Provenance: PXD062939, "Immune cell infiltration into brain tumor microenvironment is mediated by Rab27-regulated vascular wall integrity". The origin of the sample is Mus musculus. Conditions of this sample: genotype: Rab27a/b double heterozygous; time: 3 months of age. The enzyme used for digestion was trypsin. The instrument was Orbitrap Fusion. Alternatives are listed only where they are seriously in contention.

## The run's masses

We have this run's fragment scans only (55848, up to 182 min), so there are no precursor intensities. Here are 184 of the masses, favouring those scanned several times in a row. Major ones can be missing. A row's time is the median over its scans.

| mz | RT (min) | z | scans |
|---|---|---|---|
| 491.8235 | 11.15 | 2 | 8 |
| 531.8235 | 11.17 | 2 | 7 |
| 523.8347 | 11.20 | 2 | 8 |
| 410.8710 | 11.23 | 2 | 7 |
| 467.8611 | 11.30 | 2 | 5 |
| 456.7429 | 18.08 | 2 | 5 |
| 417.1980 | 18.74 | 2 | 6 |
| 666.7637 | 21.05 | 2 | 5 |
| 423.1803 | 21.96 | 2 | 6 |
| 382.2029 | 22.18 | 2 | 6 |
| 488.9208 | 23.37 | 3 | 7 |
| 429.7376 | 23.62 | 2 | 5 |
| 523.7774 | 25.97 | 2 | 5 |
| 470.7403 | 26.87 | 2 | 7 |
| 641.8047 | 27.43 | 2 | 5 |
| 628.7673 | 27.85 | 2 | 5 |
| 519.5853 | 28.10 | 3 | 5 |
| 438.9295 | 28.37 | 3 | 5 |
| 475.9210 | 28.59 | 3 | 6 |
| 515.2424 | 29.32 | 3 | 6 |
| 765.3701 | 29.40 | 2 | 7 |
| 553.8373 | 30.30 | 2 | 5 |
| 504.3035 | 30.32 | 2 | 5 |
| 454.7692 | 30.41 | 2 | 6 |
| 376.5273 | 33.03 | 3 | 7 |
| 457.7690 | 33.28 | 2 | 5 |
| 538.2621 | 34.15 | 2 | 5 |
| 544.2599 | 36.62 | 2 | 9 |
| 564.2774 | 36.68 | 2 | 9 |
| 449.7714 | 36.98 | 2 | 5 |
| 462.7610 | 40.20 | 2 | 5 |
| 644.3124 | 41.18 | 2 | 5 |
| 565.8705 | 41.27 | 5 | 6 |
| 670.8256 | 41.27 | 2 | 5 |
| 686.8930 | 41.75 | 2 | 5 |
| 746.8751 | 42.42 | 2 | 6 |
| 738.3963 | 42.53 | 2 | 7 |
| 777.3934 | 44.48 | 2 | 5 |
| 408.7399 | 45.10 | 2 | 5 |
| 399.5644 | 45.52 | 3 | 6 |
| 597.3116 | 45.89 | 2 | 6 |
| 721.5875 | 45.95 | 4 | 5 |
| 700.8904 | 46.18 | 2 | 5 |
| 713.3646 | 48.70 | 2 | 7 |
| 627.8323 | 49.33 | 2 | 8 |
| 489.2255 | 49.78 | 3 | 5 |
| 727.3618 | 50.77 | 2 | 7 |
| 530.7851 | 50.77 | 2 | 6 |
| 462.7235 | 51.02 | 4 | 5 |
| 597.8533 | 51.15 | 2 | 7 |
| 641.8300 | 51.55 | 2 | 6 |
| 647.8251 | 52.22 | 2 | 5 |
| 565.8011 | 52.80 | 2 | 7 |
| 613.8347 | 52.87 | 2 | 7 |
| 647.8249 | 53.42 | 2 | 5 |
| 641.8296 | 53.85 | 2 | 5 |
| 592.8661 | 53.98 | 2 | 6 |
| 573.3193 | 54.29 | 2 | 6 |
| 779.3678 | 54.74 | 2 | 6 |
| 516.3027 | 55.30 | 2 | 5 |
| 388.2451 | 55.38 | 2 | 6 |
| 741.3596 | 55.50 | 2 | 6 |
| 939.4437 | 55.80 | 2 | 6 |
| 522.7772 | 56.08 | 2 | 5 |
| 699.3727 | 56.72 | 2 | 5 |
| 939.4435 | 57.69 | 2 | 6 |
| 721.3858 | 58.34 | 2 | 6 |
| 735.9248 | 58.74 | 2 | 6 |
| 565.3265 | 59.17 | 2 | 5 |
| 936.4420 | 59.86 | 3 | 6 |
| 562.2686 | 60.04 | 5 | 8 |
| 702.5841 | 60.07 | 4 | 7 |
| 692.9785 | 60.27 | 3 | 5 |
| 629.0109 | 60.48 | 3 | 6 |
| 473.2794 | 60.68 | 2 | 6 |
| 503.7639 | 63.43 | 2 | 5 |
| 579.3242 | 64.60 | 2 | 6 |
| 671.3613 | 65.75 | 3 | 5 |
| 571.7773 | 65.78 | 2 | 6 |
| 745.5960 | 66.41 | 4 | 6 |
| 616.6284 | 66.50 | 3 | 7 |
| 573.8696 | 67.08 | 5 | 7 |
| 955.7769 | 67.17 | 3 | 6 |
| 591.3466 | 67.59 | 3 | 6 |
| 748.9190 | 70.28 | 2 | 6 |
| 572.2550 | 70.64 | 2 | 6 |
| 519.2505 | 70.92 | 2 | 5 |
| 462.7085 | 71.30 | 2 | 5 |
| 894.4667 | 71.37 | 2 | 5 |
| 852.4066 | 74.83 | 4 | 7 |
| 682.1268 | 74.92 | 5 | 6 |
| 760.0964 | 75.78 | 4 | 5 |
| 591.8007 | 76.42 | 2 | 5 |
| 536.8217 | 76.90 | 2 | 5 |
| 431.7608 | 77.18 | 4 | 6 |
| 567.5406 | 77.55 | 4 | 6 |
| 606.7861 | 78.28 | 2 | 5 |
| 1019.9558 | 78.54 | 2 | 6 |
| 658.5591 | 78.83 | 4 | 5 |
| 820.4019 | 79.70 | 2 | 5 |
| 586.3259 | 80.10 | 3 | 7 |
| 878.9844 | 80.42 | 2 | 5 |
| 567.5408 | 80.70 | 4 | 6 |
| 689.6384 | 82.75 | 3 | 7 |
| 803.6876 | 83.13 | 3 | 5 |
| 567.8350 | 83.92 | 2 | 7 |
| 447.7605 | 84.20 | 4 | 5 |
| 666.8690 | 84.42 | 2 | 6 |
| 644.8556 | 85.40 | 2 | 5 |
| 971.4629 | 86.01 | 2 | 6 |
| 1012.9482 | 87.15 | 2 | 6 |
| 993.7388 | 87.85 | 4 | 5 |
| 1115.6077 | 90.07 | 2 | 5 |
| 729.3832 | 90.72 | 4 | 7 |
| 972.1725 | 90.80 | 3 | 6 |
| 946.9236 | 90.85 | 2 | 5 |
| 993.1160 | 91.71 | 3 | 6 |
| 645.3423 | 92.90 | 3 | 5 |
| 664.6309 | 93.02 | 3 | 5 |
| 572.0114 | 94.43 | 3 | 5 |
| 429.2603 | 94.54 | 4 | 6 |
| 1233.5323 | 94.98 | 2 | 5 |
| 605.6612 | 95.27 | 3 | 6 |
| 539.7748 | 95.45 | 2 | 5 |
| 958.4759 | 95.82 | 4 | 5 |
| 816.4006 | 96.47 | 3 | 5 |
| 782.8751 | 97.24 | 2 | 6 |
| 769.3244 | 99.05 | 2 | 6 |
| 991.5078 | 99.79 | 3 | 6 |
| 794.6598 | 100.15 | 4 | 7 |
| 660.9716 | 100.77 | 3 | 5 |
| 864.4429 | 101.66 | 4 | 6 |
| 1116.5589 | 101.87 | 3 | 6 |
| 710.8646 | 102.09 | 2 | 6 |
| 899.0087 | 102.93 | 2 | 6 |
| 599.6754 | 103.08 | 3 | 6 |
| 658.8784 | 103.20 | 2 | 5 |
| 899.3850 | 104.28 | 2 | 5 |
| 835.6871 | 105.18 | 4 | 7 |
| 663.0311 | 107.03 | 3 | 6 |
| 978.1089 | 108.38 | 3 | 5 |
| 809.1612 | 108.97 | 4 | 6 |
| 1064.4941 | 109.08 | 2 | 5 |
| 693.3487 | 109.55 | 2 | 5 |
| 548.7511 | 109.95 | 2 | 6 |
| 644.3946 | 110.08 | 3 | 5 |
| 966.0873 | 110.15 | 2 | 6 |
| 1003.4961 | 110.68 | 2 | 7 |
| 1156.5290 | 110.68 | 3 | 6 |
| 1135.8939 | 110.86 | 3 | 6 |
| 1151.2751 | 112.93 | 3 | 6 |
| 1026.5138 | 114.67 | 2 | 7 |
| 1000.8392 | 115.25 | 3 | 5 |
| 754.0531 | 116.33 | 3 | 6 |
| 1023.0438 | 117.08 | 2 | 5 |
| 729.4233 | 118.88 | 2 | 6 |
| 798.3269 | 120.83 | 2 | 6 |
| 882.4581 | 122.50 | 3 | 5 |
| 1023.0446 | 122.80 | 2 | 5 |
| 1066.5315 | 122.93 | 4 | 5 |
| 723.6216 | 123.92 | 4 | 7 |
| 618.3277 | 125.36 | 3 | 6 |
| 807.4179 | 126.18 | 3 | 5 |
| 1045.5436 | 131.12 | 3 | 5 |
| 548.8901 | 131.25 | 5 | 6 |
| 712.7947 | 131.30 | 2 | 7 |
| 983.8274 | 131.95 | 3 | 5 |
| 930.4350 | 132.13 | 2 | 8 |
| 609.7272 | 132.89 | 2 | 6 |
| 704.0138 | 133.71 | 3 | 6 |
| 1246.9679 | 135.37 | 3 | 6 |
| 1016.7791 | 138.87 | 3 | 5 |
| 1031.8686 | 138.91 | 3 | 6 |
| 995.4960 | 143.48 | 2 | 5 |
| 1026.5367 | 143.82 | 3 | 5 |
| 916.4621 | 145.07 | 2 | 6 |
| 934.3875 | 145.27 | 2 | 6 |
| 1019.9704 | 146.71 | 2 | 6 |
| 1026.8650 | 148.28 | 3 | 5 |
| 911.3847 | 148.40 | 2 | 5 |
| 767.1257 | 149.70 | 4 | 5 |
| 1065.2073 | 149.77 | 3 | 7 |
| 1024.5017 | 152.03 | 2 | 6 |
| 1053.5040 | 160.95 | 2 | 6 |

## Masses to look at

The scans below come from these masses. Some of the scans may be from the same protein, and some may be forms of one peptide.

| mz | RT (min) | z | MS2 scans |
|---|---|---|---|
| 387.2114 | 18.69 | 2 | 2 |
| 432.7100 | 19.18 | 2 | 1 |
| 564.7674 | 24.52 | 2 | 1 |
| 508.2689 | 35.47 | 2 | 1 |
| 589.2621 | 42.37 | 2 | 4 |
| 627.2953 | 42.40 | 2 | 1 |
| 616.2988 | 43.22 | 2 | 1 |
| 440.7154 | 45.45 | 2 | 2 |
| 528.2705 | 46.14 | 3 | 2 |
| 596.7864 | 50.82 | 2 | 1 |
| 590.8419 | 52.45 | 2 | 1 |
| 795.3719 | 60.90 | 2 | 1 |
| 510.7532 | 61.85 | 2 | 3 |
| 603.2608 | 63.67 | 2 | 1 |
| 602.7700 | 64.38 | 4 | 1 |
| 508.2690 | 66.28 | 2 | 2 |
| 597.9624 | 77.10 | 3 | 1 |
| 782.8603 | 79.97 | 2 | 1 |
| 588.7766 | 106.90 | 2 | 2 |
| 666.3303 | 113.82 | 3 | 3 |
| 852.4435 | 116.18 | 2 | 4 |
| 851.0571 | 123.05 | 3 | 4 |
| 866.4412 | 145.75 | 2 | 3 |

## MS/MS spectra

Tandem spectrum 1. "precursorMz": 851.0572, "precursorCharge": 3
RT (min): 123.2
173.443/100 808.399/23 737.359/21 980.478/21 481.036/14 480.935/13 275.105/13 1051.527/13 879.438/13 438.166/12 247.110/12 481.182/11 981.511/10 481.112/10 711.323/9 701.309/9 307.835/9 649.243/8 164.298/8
Ions assigned: y7 at 737.359, y8 at 808.399, y9 at 879.438, y10 at 980.478, y11 at 1051.527, b2 at 275.105, b3 at 438.166, y14-H2O++ at 711.323, a2 at 247.110
Interpretation: LC[+58.0055]YVALDFEQEMATAASSSSLEK (prob. 0.90)

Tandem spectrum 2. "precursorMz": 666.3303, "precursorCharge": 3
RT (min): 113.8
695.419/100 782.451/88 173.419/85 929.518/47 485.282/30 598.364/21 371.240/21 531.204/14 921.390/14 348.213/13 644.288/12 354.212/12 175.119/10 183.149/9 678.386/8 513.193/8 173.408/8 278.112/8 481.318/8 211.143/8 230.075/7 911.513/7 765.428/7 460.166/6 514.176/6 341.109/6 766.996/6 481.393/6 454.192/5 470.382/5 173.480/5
Ions assigned: y1 at 175.119, y3 at 371.240, y4 at 485.282, y5 at 598.364, y6 at 695.419, y6++ at 348.213, y7 at 782.451, y8 at 929.518, b5 at 531.204, b6 at 644.288, b8 at 921.390, y3-NH3 at 354.212, y6-NH3 at 678.386, y7-NH3 at 765.428, y8-H2O at 911.513, b5-H2O at 513.193, b5-NH3 at 514.176, PL-CO internal at 183.149, PL internal at 211.143, ND internal at 230.075, YN internal at 278.112, TEND internal at 460.166
Interpretation: ATENDIYNFFSPLNPVR (prob. 0.99)

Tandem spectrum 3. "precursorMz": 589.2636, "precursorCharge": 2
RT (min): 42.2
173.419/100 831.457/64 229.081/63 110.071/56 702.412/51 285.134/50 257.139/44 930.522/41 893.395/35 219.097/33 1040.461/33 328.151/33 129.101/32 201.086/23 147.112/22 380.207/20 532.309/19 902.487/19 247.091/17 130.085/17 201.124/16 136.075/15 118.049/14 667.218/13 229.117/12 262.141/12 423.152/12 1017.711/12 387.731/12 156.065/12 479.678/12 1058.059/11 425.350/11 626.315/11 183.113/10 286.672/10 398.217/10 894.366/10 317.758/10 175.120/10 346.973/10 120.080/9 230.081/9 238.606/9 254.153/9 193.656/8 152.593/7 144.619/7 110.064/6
Ions assigned: y1 at 147.112, y2 at 262.141, y3 at 423.152, y5 at 667.218, y7 at 893.395, y8 at 1040.461, b2 at 285.134, b3 at 398.217, y1-H2O at 129.101, y1-NH3 at 130.085, b3-H2O at 380.207, a2 at 257.139, immonium H at 110.071, immonium F at 120.080
Interpretation: HFILDEC[+58.0055]DK (prob. 0.90)

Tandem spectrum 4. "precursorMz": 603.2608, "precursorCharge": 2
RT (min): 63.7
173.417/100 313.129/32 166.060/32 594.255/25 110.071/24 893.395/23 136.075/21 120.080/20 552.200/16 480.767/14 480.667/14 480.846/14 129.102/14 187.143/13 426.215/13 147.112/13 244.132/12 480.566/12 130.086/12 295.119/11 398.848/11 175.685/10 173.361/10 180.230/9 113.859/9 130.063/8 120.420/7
Ions assigned: y1 at 147.112, y4 at 552.200, y7 at 893.395, b1 at 166.060, b2 at 313.129, b3 at 426.215, y1-H2O at 129.102, y1-NH3 at 130.086, y2-H2O at 244.132, b2-H2O at 295.119, precursor-H2O++ at 594.255, immonium H at 110.071, immonium F at 120.080
Interpretation: [+27.9949]-HFILDEC[+58.0055]DK (prob. 0.40) or something unlisted (prob. 0.60)

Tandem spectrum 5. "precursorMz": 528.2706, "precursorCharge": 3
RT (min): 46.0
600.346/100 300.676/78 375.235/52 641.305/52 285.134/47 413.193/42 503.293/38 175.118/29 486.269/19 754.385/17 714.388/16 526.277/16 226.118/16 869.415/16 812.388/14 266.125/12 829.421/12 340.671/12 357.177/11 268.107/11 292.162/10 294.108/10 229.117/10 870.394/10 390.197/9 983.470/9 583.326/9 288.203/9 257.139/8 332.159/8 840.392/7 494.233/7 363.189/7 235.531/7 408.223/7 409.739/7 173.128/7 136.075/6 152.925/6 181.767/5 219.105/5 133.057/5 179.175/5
Ions assigned: y1 at 175.118, y2 at 288.203, y3 at 375.235, y4 at 503.293, y5 at 600.346, y5++ at 300.676, y6 at 714.388, y7 at 829.421, b2 at 285.134, b3 at 413.193, b4 at 526.277, b5 at 641.305, b6 at 754.385, b7 at 869.415, y4-NH3 at 486.269, y5-NH3++ at 292.162, y7-NH3 at 812.388, a2 at 257.139, PQ internal at 226.118, LD internal at 229.117, HQ internal at 266.125, QLD internal at 357.177, HQLD internal at 494.233
Interpretation: FHQLDIDNPQSIR (prob. 0.99)

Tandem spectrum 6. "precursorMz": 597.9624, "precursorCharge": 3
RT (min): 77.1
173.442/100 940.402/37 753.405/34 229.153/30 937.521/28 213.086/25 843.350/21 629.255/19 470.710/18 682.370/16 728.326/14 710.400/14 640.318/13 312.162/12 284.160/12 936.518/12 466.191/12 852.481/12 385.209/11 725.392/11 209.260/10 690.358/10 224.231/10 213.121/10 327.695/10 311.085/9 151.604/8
Ions assigned: y4 at 466.191, y5 at 629.255, y6 at 728.326, y7 at 843.350, y8 at 940.402, y8++ at 470.710, b7 at 682.370, b8 at 753.405, b9 at 852.481
Interpretation: GFGHIGIAVPDVYSAC[+58.0055]K (prob. 0.90)

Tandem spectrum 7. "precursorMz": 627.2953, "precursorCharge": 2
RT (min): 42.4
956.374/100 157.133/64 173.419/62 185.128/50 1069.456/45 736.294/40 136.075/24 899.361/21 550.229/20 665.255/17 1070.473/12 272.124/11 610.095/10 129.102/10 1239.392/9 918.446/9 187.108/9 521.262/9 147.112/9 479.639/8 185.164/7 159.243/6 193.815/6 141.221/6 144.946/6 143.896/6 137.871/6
Ions assigned: y1 at 147.112, y4 at 550.229, y5 at 665.255, y6 at 736.294, y7 at 899.361, y8 at 956.374, y9 at 1069.456, b2 at 185.128, y1-H2O at 129.102, a2 at 157.133, immonium Y at 136.075
Interpretation: ALLGYADNQC[+58.0055]K (prob. 0.90)

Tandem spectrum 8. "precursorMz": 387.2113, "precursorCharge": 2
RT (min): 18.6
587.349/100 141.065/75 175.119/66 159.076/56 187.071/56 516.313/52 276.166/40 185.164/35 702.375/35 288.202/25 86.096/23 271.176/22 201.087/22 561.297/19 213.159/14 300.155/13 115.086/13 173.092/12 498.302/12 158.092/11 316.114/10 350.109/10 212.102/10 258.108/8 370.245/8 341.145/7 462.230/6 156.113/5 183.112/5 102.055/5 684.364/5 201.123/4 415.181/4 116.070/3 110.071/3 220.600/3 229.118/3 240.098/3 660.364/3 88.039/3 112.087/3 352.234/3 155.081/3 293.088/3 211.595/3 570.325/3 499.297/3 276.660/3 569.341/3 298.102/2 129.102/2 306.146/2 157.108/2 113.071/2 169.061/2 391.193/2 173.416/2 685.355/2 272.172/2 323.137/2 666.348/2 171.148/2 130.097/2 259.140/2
Ions assigned: y1 at 175.119, y2 at 288.202, y4 at 516.313, y5 at 587.349, y6 at 702.375, b2 at 187.071, b3 at 258.108, y1-H2O at 157.108, y1-NH3 at 158.092, y2-NH3 at 271.176, y3-NH3 at 370.245, y4-H2O at 498.302, y5-H2O at 569.341, y5-NH3 at 570.325, y6-H2O at 684.364, y6-NH3 at 685.355, b2-H2O at 169.061, b3-H2O at 240.098, a2 at 159.076, AE-CO internal at 173.092, VL-CO internal at 185.164, AE internal at 201.087, EV-CO internal at 201.123, VL internal at 213.159, EV internal at 229.118, DAE-H2O internal at 298.102, AEV internal at 300.155, DAE internal at 316.114, DAEV internal at 415.181, immonium L/I at 86.096, immonium D at 88.039, immonium E at 102.055, immonium R-NH3 at 112.087
Interpretation: ADAEVLR (prob. 0.95)

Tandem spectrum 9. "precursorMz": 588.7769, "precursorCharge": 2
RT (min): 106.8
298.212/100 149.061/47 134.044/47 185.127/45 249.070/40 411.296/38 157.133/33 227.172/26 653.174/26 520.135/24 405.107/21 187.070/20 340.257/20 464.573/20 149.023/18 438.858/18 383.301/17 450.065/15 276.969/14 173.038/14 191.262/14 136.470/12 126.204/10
Ions assigned: y1 at 134.044, y2 at 249.070, y6 at 653.174, b2 at 185.127, b3 at 298.212, b4 at 411.296, a2 at 157.133, a4 at 383.301, GE internal at 187.070, LL internal at 227.172, LLL internal at 340.257, C[+58.0055]GGE internal at 405.107
Interpretation: ALLLLC[+58.0055]GGEDD (prob. 0.90)

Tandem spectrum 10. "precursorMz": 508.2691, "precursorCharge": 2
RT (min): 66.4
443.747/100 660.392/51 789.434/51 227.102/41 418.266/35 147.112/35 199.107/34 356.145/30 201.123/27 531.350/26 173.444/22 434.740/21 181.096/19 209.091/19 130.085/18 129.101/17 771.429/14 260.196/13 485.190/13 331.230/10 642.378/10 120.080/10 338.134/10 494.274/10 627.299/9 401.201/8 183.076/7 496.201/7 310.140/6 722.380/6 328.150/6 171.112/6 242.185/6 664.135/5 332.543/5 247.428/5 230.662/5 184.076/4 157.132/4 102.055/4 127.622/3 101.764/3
Ions assigned: y1 at 147.112, y2 at 260.196, y3 at 331.230, y4 at 418.266, y5 at 531.350, y6 at 660.392, y7 at 789.434, y8++ at 443.747, b2 at 227.102, b3 at 356.145, b4 at 485.190, y1-H2O at 129.101, y1-NH3 at 130.085, y2-H2O at 242.185, y4-NH3++ at 201.123, y6-H2O at 642.378, y7-H2O at 771.429, y8-H2O++ at 434.740, b2-H2O at 209.091, b3-H2O at 338.134, a1 at 102.055, a2 at 199.107, a3 at 328.150, ELSA internal at 401.201, PEELSA internal at 627.299
Interpretation: [Formyl]-TPEELSAIK (prob. 0.85) or T[Formyl]PEELSAIK (prob. 0.05)
Too few site-determining ions to place the modification firmly.

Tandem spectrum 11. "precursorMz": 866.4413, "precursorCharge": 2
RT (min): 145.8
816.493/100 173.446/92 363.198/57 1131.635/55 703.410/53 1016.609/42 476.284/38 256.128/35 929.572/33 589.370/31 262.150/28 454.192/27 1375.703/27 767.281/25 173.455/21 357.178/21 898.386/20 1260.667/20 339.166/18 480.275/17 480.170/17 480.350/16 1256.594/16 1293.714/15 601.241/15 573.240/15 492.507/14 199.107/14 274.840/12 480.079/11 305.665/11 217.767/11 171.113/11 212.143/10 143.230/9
Ions assigned: y2 at 262.150, y3 at 363.198, y4 at 476.284, y5 at 589.370, y6 at 703.410, y7 at 816.493, y8 at 929.572, y9 at 1016.609, y10 at 1131.635, y11 at 1260.667, y12 at 1375.703, b2 at 199.107, b3 at 256.128, b4 at 357.178, b6 at 601.241, b12 at 1256.594, b4-H2O at 339.166, b5-H2O at 454.192, b9-H2O at 898.386, a2 at 171.113
Interpretation: [Formyl]-GLGTDEDSILNLLTSR (prob. 0.85) or something unlisted (prob. 0.15)

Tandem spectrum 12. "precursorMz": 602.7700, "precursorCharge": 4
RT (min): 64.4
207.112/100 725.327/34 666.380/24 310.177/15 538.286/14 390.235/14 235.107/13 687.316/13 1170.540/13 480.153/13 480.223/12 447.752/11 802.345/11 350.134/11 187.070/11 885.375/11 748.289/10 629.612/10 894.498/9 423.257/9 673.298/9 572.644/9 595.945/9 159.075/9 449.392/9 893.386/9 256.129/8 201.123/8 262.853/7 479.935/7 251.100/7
Ions assigned: y2 at 310.177, y3 at 423.257, y4 at 538.286, y5 at 666.380, y6++ at 390.235, y7 at 894.498, y7++ at 447.752, y9 at 1170.540, y14+++ at 595.945, y15+++ at 629.612, y18+++ at 725.327, b2 at 235.107, b3 at 350.134, a2 at 207.112, DA-CO internal at 159.075, DA internal at 187.070
Interpretation: AYDATTHFETTC[+58.0055]DDIKDIYK (prob. 0.90)

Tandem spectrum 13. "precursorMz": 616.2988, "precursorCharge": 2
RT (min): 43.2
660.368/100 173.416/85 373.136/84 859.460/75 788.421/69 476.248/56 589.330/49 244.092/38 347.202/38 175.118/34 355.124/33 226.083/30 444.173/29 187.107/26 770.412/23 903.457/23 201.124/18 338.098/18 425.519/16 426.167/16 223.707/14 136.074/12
Ions assigned: y1 at 175.118, y3 at 347.202, y4 at 476.248, y5 at 589.330, y6 at 660.368, y7 at 788.421, y8 at 859.460, b2 at 244.092, b3 at 373.136, b4 at 444.173, y7-H2O at 770.412, b2-H2O at 226.083, b3-H2O at 355.124, b4-H2O at 426.167
Interpretation: [Formyl]-TNEAQAIETAR (prob. 0.90)

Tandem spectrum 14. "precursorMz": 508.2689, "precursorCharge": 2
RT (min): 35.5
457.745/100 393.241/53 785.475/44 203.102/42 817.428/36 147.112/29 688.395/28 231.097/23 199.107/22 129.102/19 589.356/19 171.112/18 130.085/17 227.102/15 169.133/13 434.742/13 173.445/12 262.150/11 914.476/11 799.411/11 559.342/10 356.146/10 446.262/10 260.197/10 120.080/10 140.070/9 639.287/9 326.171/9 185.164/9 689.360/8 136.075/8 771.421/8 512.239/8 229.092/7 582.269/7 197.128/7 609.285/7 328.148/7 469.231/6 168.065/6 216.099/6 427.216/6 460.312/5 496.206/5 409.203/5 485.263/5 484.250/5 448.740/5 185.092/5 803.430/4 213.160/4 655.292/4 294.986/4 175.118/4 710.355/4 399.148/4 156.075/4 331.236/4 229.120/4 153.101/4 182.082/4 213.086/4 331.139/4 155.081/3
The same precursor as scan 10, but 31 min earlier. A modification may sit on another residue here, which would move the fragments between the two sites. The peaks in common include that scan's y1, y2 and y3.
Ions assigned: y1 at 147.112, y2 at 260.197, y3 at 331.236, y4 at 446.262, y5 at 559.342, y6 at 688.395, y7 at 817.428, y8 at 914.476, y8++ at 457.745, b2 at 199.107, b3 at 328.148, y1-H2O at 129.102, y1-NH3 at 130.085, y7-H2O at 799.411, y8-H2O++ at 448.740, a2 at 171.112, PEE internal at 356.146, PEEL internal at 469.231, PEELS[Formyl]A internal at 655.292
Interpretation: TPEELS[Formyl]AIK (prob. 0.90)

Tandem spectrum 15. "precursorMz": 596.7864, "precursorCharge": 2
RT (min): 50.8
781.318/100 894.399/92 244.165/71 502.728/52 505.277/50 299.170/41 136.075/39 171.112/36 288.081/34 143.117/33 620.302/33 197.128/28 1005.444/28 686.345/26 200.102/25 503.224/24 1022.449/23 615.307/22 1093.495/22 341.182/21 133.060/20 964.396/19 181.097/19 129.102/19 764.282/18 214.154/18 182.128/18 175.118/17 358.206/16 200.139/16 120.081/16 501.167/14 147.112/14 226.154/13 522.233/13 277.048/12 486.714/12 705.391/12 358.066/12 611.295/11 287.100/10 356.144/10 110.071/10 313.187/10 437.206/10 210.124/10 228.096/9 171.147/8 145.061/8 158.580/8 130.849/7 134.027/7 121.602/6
Ions assigned: y1 at 147.112, y2 at 244.165, y3 at 358.206, y4 at 505.277, y5 at 620.302, y6 at 781.318, y7 at 894.399, y8 at 1022.449, y9 at 1093.495, b2 at 171.112, b3 at 299.170, y1-H2O at 129.102, y2-H2O at 226.154, y3-NH3 at 341.182, y6-NH3 at 764.282, y8-H2O++ at 502.728, y8-NH3++ at 503.224, a2 at 143.117, AQ internal at 200.102, C[+58.0055]D internal at 277.048, AQL internal at 313.187, immonium F at 120.081
Interpretation: VAQLC[+58.0055]DFNPK (prob. 0.90)

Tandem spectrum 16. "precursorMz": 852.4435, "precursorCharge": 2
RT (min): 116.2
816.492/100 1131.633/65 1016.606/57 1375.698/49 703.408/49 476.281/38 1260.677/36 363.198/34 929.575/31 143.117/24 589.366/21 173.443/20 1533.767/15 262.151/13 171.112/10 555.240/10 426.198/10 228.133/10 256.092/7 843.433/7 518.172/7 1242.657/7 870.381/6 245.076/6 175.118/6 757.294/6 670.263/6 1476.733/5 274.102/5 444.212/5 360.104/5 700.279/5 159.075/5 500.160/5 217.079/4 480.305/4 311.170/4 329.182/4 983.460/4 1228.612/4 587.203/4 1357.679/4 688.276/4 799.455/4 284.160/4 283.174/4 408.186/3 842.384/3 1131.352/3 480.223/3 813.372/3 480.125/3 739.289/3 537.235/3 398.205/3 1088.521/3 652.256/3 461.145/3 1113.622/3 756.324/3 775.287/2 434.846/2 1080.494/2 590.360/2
Against scan 11, the neutral mass is about 28.00 Da lighter. Shared peaks include scan 11's y5, y6, y7, y8, y9, y10, y11 and y12. Moved by the same mass: that scan's b2 to 171.112, b3 to 228.133, b4 to 329.182, b12 to 1228.612.
Ions assigned: y1 at 175.118, y2 at 262.151, y3 at 363.198, y4 at 476.281, y5 at 589.366, y6 at 703.408, y7 at 816.492, y8 at 929.575, y9 at 1016.606, y10 at 1131.633, y11 at 1260.677, y12 at 1375.698, y14 at 1533.767, b2 at 171.112, b3 at 228.133, b4 at 329.182, b5 at 444.212, b7 at 688.276, b12 at 1228.612, y10-H2O at 1113.622, y11-H2O at 1242.657, b4-H2O at 311.170, b5-H2O at 426.198, b6-H2O at 555.240, b7-H2O at 670.263, b8-H2O at 757.294, b9-H2O at 870.381, b10-H2O at 983.460, a2 at 143.117, precursor-H2O++ at 843.433, GT internal at 159.075, TD internal at 217.079, DE internal at 245.076, GTD-H2O internal at 256.092, GTD internal at 274.102, DED internal at 360.104
Interpretation: GLGTDEDSILNLLTSR (prob. 0.99)

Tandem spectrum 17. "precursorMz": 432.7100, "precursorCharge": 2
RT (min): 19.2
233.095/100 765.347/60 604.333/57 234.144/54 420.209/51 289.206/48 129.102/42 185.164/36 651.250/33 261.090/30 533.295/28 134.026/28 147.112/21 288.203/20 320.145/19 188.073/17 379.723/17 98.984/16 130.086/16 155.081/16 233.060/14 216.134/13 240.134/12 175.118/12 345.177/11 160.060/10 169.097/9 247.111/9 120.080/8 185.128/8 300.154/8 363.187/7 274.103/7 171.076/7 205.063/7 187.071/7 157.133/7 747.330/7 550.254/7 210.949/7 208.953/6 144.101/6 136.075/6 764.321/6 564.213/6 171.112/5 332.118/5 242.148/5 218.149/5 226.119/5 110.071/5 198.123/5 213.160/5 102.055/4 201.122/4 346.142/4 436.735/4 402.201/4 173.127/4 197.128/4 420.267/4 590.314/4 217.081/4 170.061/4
Ions assigned: y1 at 147.112, y2 at 234.144, y3 at 363.187, y4 at 420.209, y5 at 533.295, y6 at 604.333, y7 at 765.347, b2 at 261.090, y1-H2O at 129.102, y1-NH3 at 130.086, y2-H2O at 216.134, y3-H2O at 345.177, y4-H2O at 402.201, y7-H2O at 747.330, a2 at 233.095, AL-CO internal at 157.133, LG internal at 171.112, AL internal at 185.128, GE internal at 187.071, C[+58.0055]A-CO internal at 205.063, ES internal at 217.081, C[+58.0055]A internal at 233.060, ALG internal at 242.148, GES internal at 274.103, LGE internal at 300.154, C[+58.0055]AL internal at 346.142, immonium E at 102.055
Interpretation: VC[+58.0055]ALGESK (prob. 0.90)

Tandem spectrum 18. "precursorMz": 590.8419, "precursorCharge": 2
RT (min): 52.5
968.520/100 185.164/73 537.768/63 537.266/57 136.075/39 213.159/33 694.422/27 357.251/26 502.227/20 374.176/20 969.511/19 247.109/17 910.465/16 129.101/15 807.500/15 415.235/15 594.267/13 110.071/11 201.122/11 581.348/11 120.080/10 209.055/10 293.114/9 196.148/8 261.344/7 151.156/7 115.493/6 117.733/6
Ions assigned: y3 at 357.251, y5 at 581.348, y6 at 694.422, y7 at 807.500, y8 at 968.520, b2 at 213.159, b3 at 374.176, y1-H2O at 129.101, a2 at 185.164, LS internal at 201.122, immonium H at 110.071
Interpretation: VIC[+58.0055]ILSHPIK (prob. 0.90)

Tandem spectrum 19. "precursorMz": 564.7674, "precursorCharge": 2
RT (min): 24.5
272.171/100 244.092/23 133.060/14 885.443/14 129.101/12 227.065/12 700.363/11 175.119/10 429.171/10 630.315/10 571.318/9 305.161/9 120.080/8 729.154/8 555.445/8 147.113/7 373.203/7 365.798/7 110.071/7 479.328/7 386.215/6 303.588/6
Ions assigned: y1 at 175.119, y2 at 272.171, y5 at 571.318, y6 at 700.363, y8 at 885.443, b2 at 244.092, b4 at 429.171, b2-NH3 at 227.065
Interpretation: DQNAEALDPR (prob. 0.99)

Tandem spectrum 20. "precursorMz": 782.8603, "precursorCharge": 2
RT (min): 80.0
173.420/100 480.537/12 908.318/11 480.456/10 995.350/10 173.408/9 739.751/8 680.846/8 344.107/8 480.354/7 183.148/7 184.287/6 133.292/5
Ions assigned: y7 at 908.318, y8 at 995.350
Interpretation: VIPLFSPQC[+58.0055]GEC[+58.0055]R (prob. 0.60) or something unlisted (prob. 0.40)

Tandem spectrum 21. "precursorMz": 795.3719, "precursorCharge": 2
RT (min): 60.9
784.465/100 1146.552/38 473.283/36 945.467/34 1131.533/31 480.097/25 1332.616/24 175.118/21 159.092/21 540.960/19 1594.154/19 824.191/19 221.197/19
Ions assigned: y1 at 175.118, y4 at 473.283, y7 at 784.465, y8 at 945.467, y10 at 1146.552, y11 at 1332.616, immonium W at 159.092
Interpretation: EQWSNC[+58.0055]PTIGQIR (prob. 0.90)

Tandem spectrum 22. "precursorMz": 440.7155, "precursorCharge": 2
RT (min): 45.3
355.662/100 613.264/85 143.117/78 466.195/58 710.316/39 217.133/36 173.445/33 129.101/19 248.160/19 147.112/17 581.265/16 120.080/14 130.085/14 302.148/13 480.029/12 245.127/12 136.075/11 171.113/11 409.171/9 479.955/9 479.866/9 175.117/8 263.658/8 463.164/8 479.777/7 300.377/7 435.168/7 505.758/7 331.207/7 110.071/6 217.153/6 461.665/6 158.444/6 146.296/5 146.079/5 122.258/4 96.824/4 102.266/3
Ions assigned: y1 at 147.112, y2 at 248.160, y3 at 409.171, y4 at 466.195, y5 at 613.264, y6 at 710.316, y6++ at 355.662, b2 at 171.113, y1-H2O at 129.101, y1-NH3 at 130.085, a2 at 143.117, PF-CO internal at 217.133, PF internal at 245.127, PFG internal at 302.148, PFGC[+58.0055] internal at 463.164, immonium F at 120.080
Interpretation: GLPFGC[+58.0055]TK (prob. 0.90)

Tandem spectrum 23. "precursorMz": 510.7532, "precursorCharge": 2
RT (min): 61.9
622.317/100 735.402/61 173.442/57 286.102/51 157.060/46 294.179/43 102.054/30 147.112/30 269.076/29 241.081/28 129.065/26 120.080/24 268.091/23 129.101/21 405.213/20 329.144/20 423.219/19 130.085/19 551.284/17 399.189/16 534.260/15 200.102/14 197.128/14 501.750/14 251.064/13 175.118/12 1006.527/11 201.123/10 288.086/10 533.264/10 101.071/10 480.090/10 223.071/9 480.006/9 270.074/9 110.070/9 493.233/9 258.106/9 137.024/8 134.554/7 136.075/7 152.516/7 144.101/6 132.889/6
Ions assigned: y1 at 147.112, y2 at 294.179, y3 at 423.219, y4 at 551.284, y5 at 622.317, y6 at 735.402, b1 at 157.060, b2 at 286.102, b3 at 399.189, y1-H2O at 129.101, y1-NH3 at 130.085, y3-H2O at 405.213, y4-H2O at 533.264, y4-NH3 at 534.260, b2-H2O at 268.091, b2-NH3 at 269.076, a1 at 129.065, a2 at 258.106, precursor-H2O++ at 501.750, AQ internal at 200.102, AQE internal at 329.144, immonium Q at 101.071, immonium E at 102.054, immonium F at 120.080
Interpretation: [Formyl]-QEIAQEFK (prob. 0.90)

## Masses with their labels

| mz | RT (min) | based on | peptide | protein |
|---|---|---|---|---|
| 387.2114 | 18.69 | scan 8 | ADAEVLR | Anxa5 |
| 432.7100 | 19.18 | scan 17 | VC[+58.0055]ALGESK | Wdr1 |
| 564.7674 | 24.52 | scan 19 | DQNAEALDPR | Ankrd13a |
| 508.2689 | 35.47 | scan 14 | TPEELS[Formyl]AIK | Anxa5 |
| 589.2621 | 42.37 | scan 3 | HFILDEC[+58.0055]DK | Ddx39b |
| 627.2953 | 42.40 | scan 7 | ALLGYADNQC[+58.0055]K | Glod4 |
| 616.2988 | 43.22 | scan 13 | [Formyl]-TNEAQAIETAR | Ube2n |
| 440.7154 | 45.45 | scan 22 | GLPFGC[+58.0055]TK | Hnrnpf |
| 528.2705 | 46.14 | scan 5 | FHQLDIDNPQSIR | Cbr1 |
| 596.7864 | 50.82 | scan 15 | VAQLC[+58.0055]DFNPK | Cltb |
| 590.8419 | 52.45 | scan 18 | VIC[+58.0055]ILSHPIK | Gdi2 |
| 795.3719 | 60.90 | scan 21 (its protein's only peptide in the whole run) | EQWSNC[+58.0055]PTIGQIR | Ctsb (rests on one peptide) |
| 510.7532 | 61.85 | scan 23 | [Formyl]-QEIAQEFK | Anxa5 |
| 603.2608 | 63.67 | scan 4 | [+27.9949]-HFILDEC[+58.0055]DK (only a guess) | Ddx39b, if the peptide is right |
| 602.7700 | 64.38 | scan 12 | AYDATTHFETTC[+58.0055]DDIKDIYK | Gdi2 |
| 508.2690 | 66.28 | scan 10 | [Formyl]-TPEELSAIK (site uncertain) | Anxa5 |
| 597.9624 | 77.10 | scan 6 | GFGHIGIAVPDVYSAC[+58.0055]K | Glo1 |
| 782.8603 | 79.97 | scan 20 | VIPLFSPQC[+58.0055]GEC[+58.0055]R (uncertain) | Adh1, if the peptide is right |
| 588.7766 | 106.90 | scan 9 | ALLLLC[+58.0055]GGEDD | Anxa5 |
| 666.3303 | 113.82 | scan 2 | ATENDIYNFFSPLNPVR | Hnrnpf (or a close relative) |
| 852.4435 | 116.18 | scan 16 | GLGTDEDSILNLLTSR | Anxa5 |
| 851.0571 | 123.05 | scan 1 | LC[+58.0055]YVALDFEQEMATAASSSSLEK | Actg1 (or a close relative) |
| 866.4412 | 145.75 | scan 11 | [Formyl]-GLGTDEDSILNLLTSR | Anxa5 |

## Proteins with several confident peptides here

- Scans 2 and 22: 2 peptides of Heterogeneous nuclear ribonucleoprotein F (Hnrnpf, Q9Z2X1). These scans cover residues 117-124 and 300-316 of its 415 residues. 1 of the peptides could also come from a close relative.
- Scans 8, 9, 10, 11, 14, 16 and 23: 5 peptides of Annexin A5 (Anxa5, P48036). These scans cover residues 17-23, 28-43, 49-56, 116-124 and 309-319 of its 319 residues.
- Scans 12 and 18: 2 peptides of Rab GDP dissociation inhibitor beta (Gdi2, Q61598). These scans cover residues 300-309 and 403-422 of its 445 residues.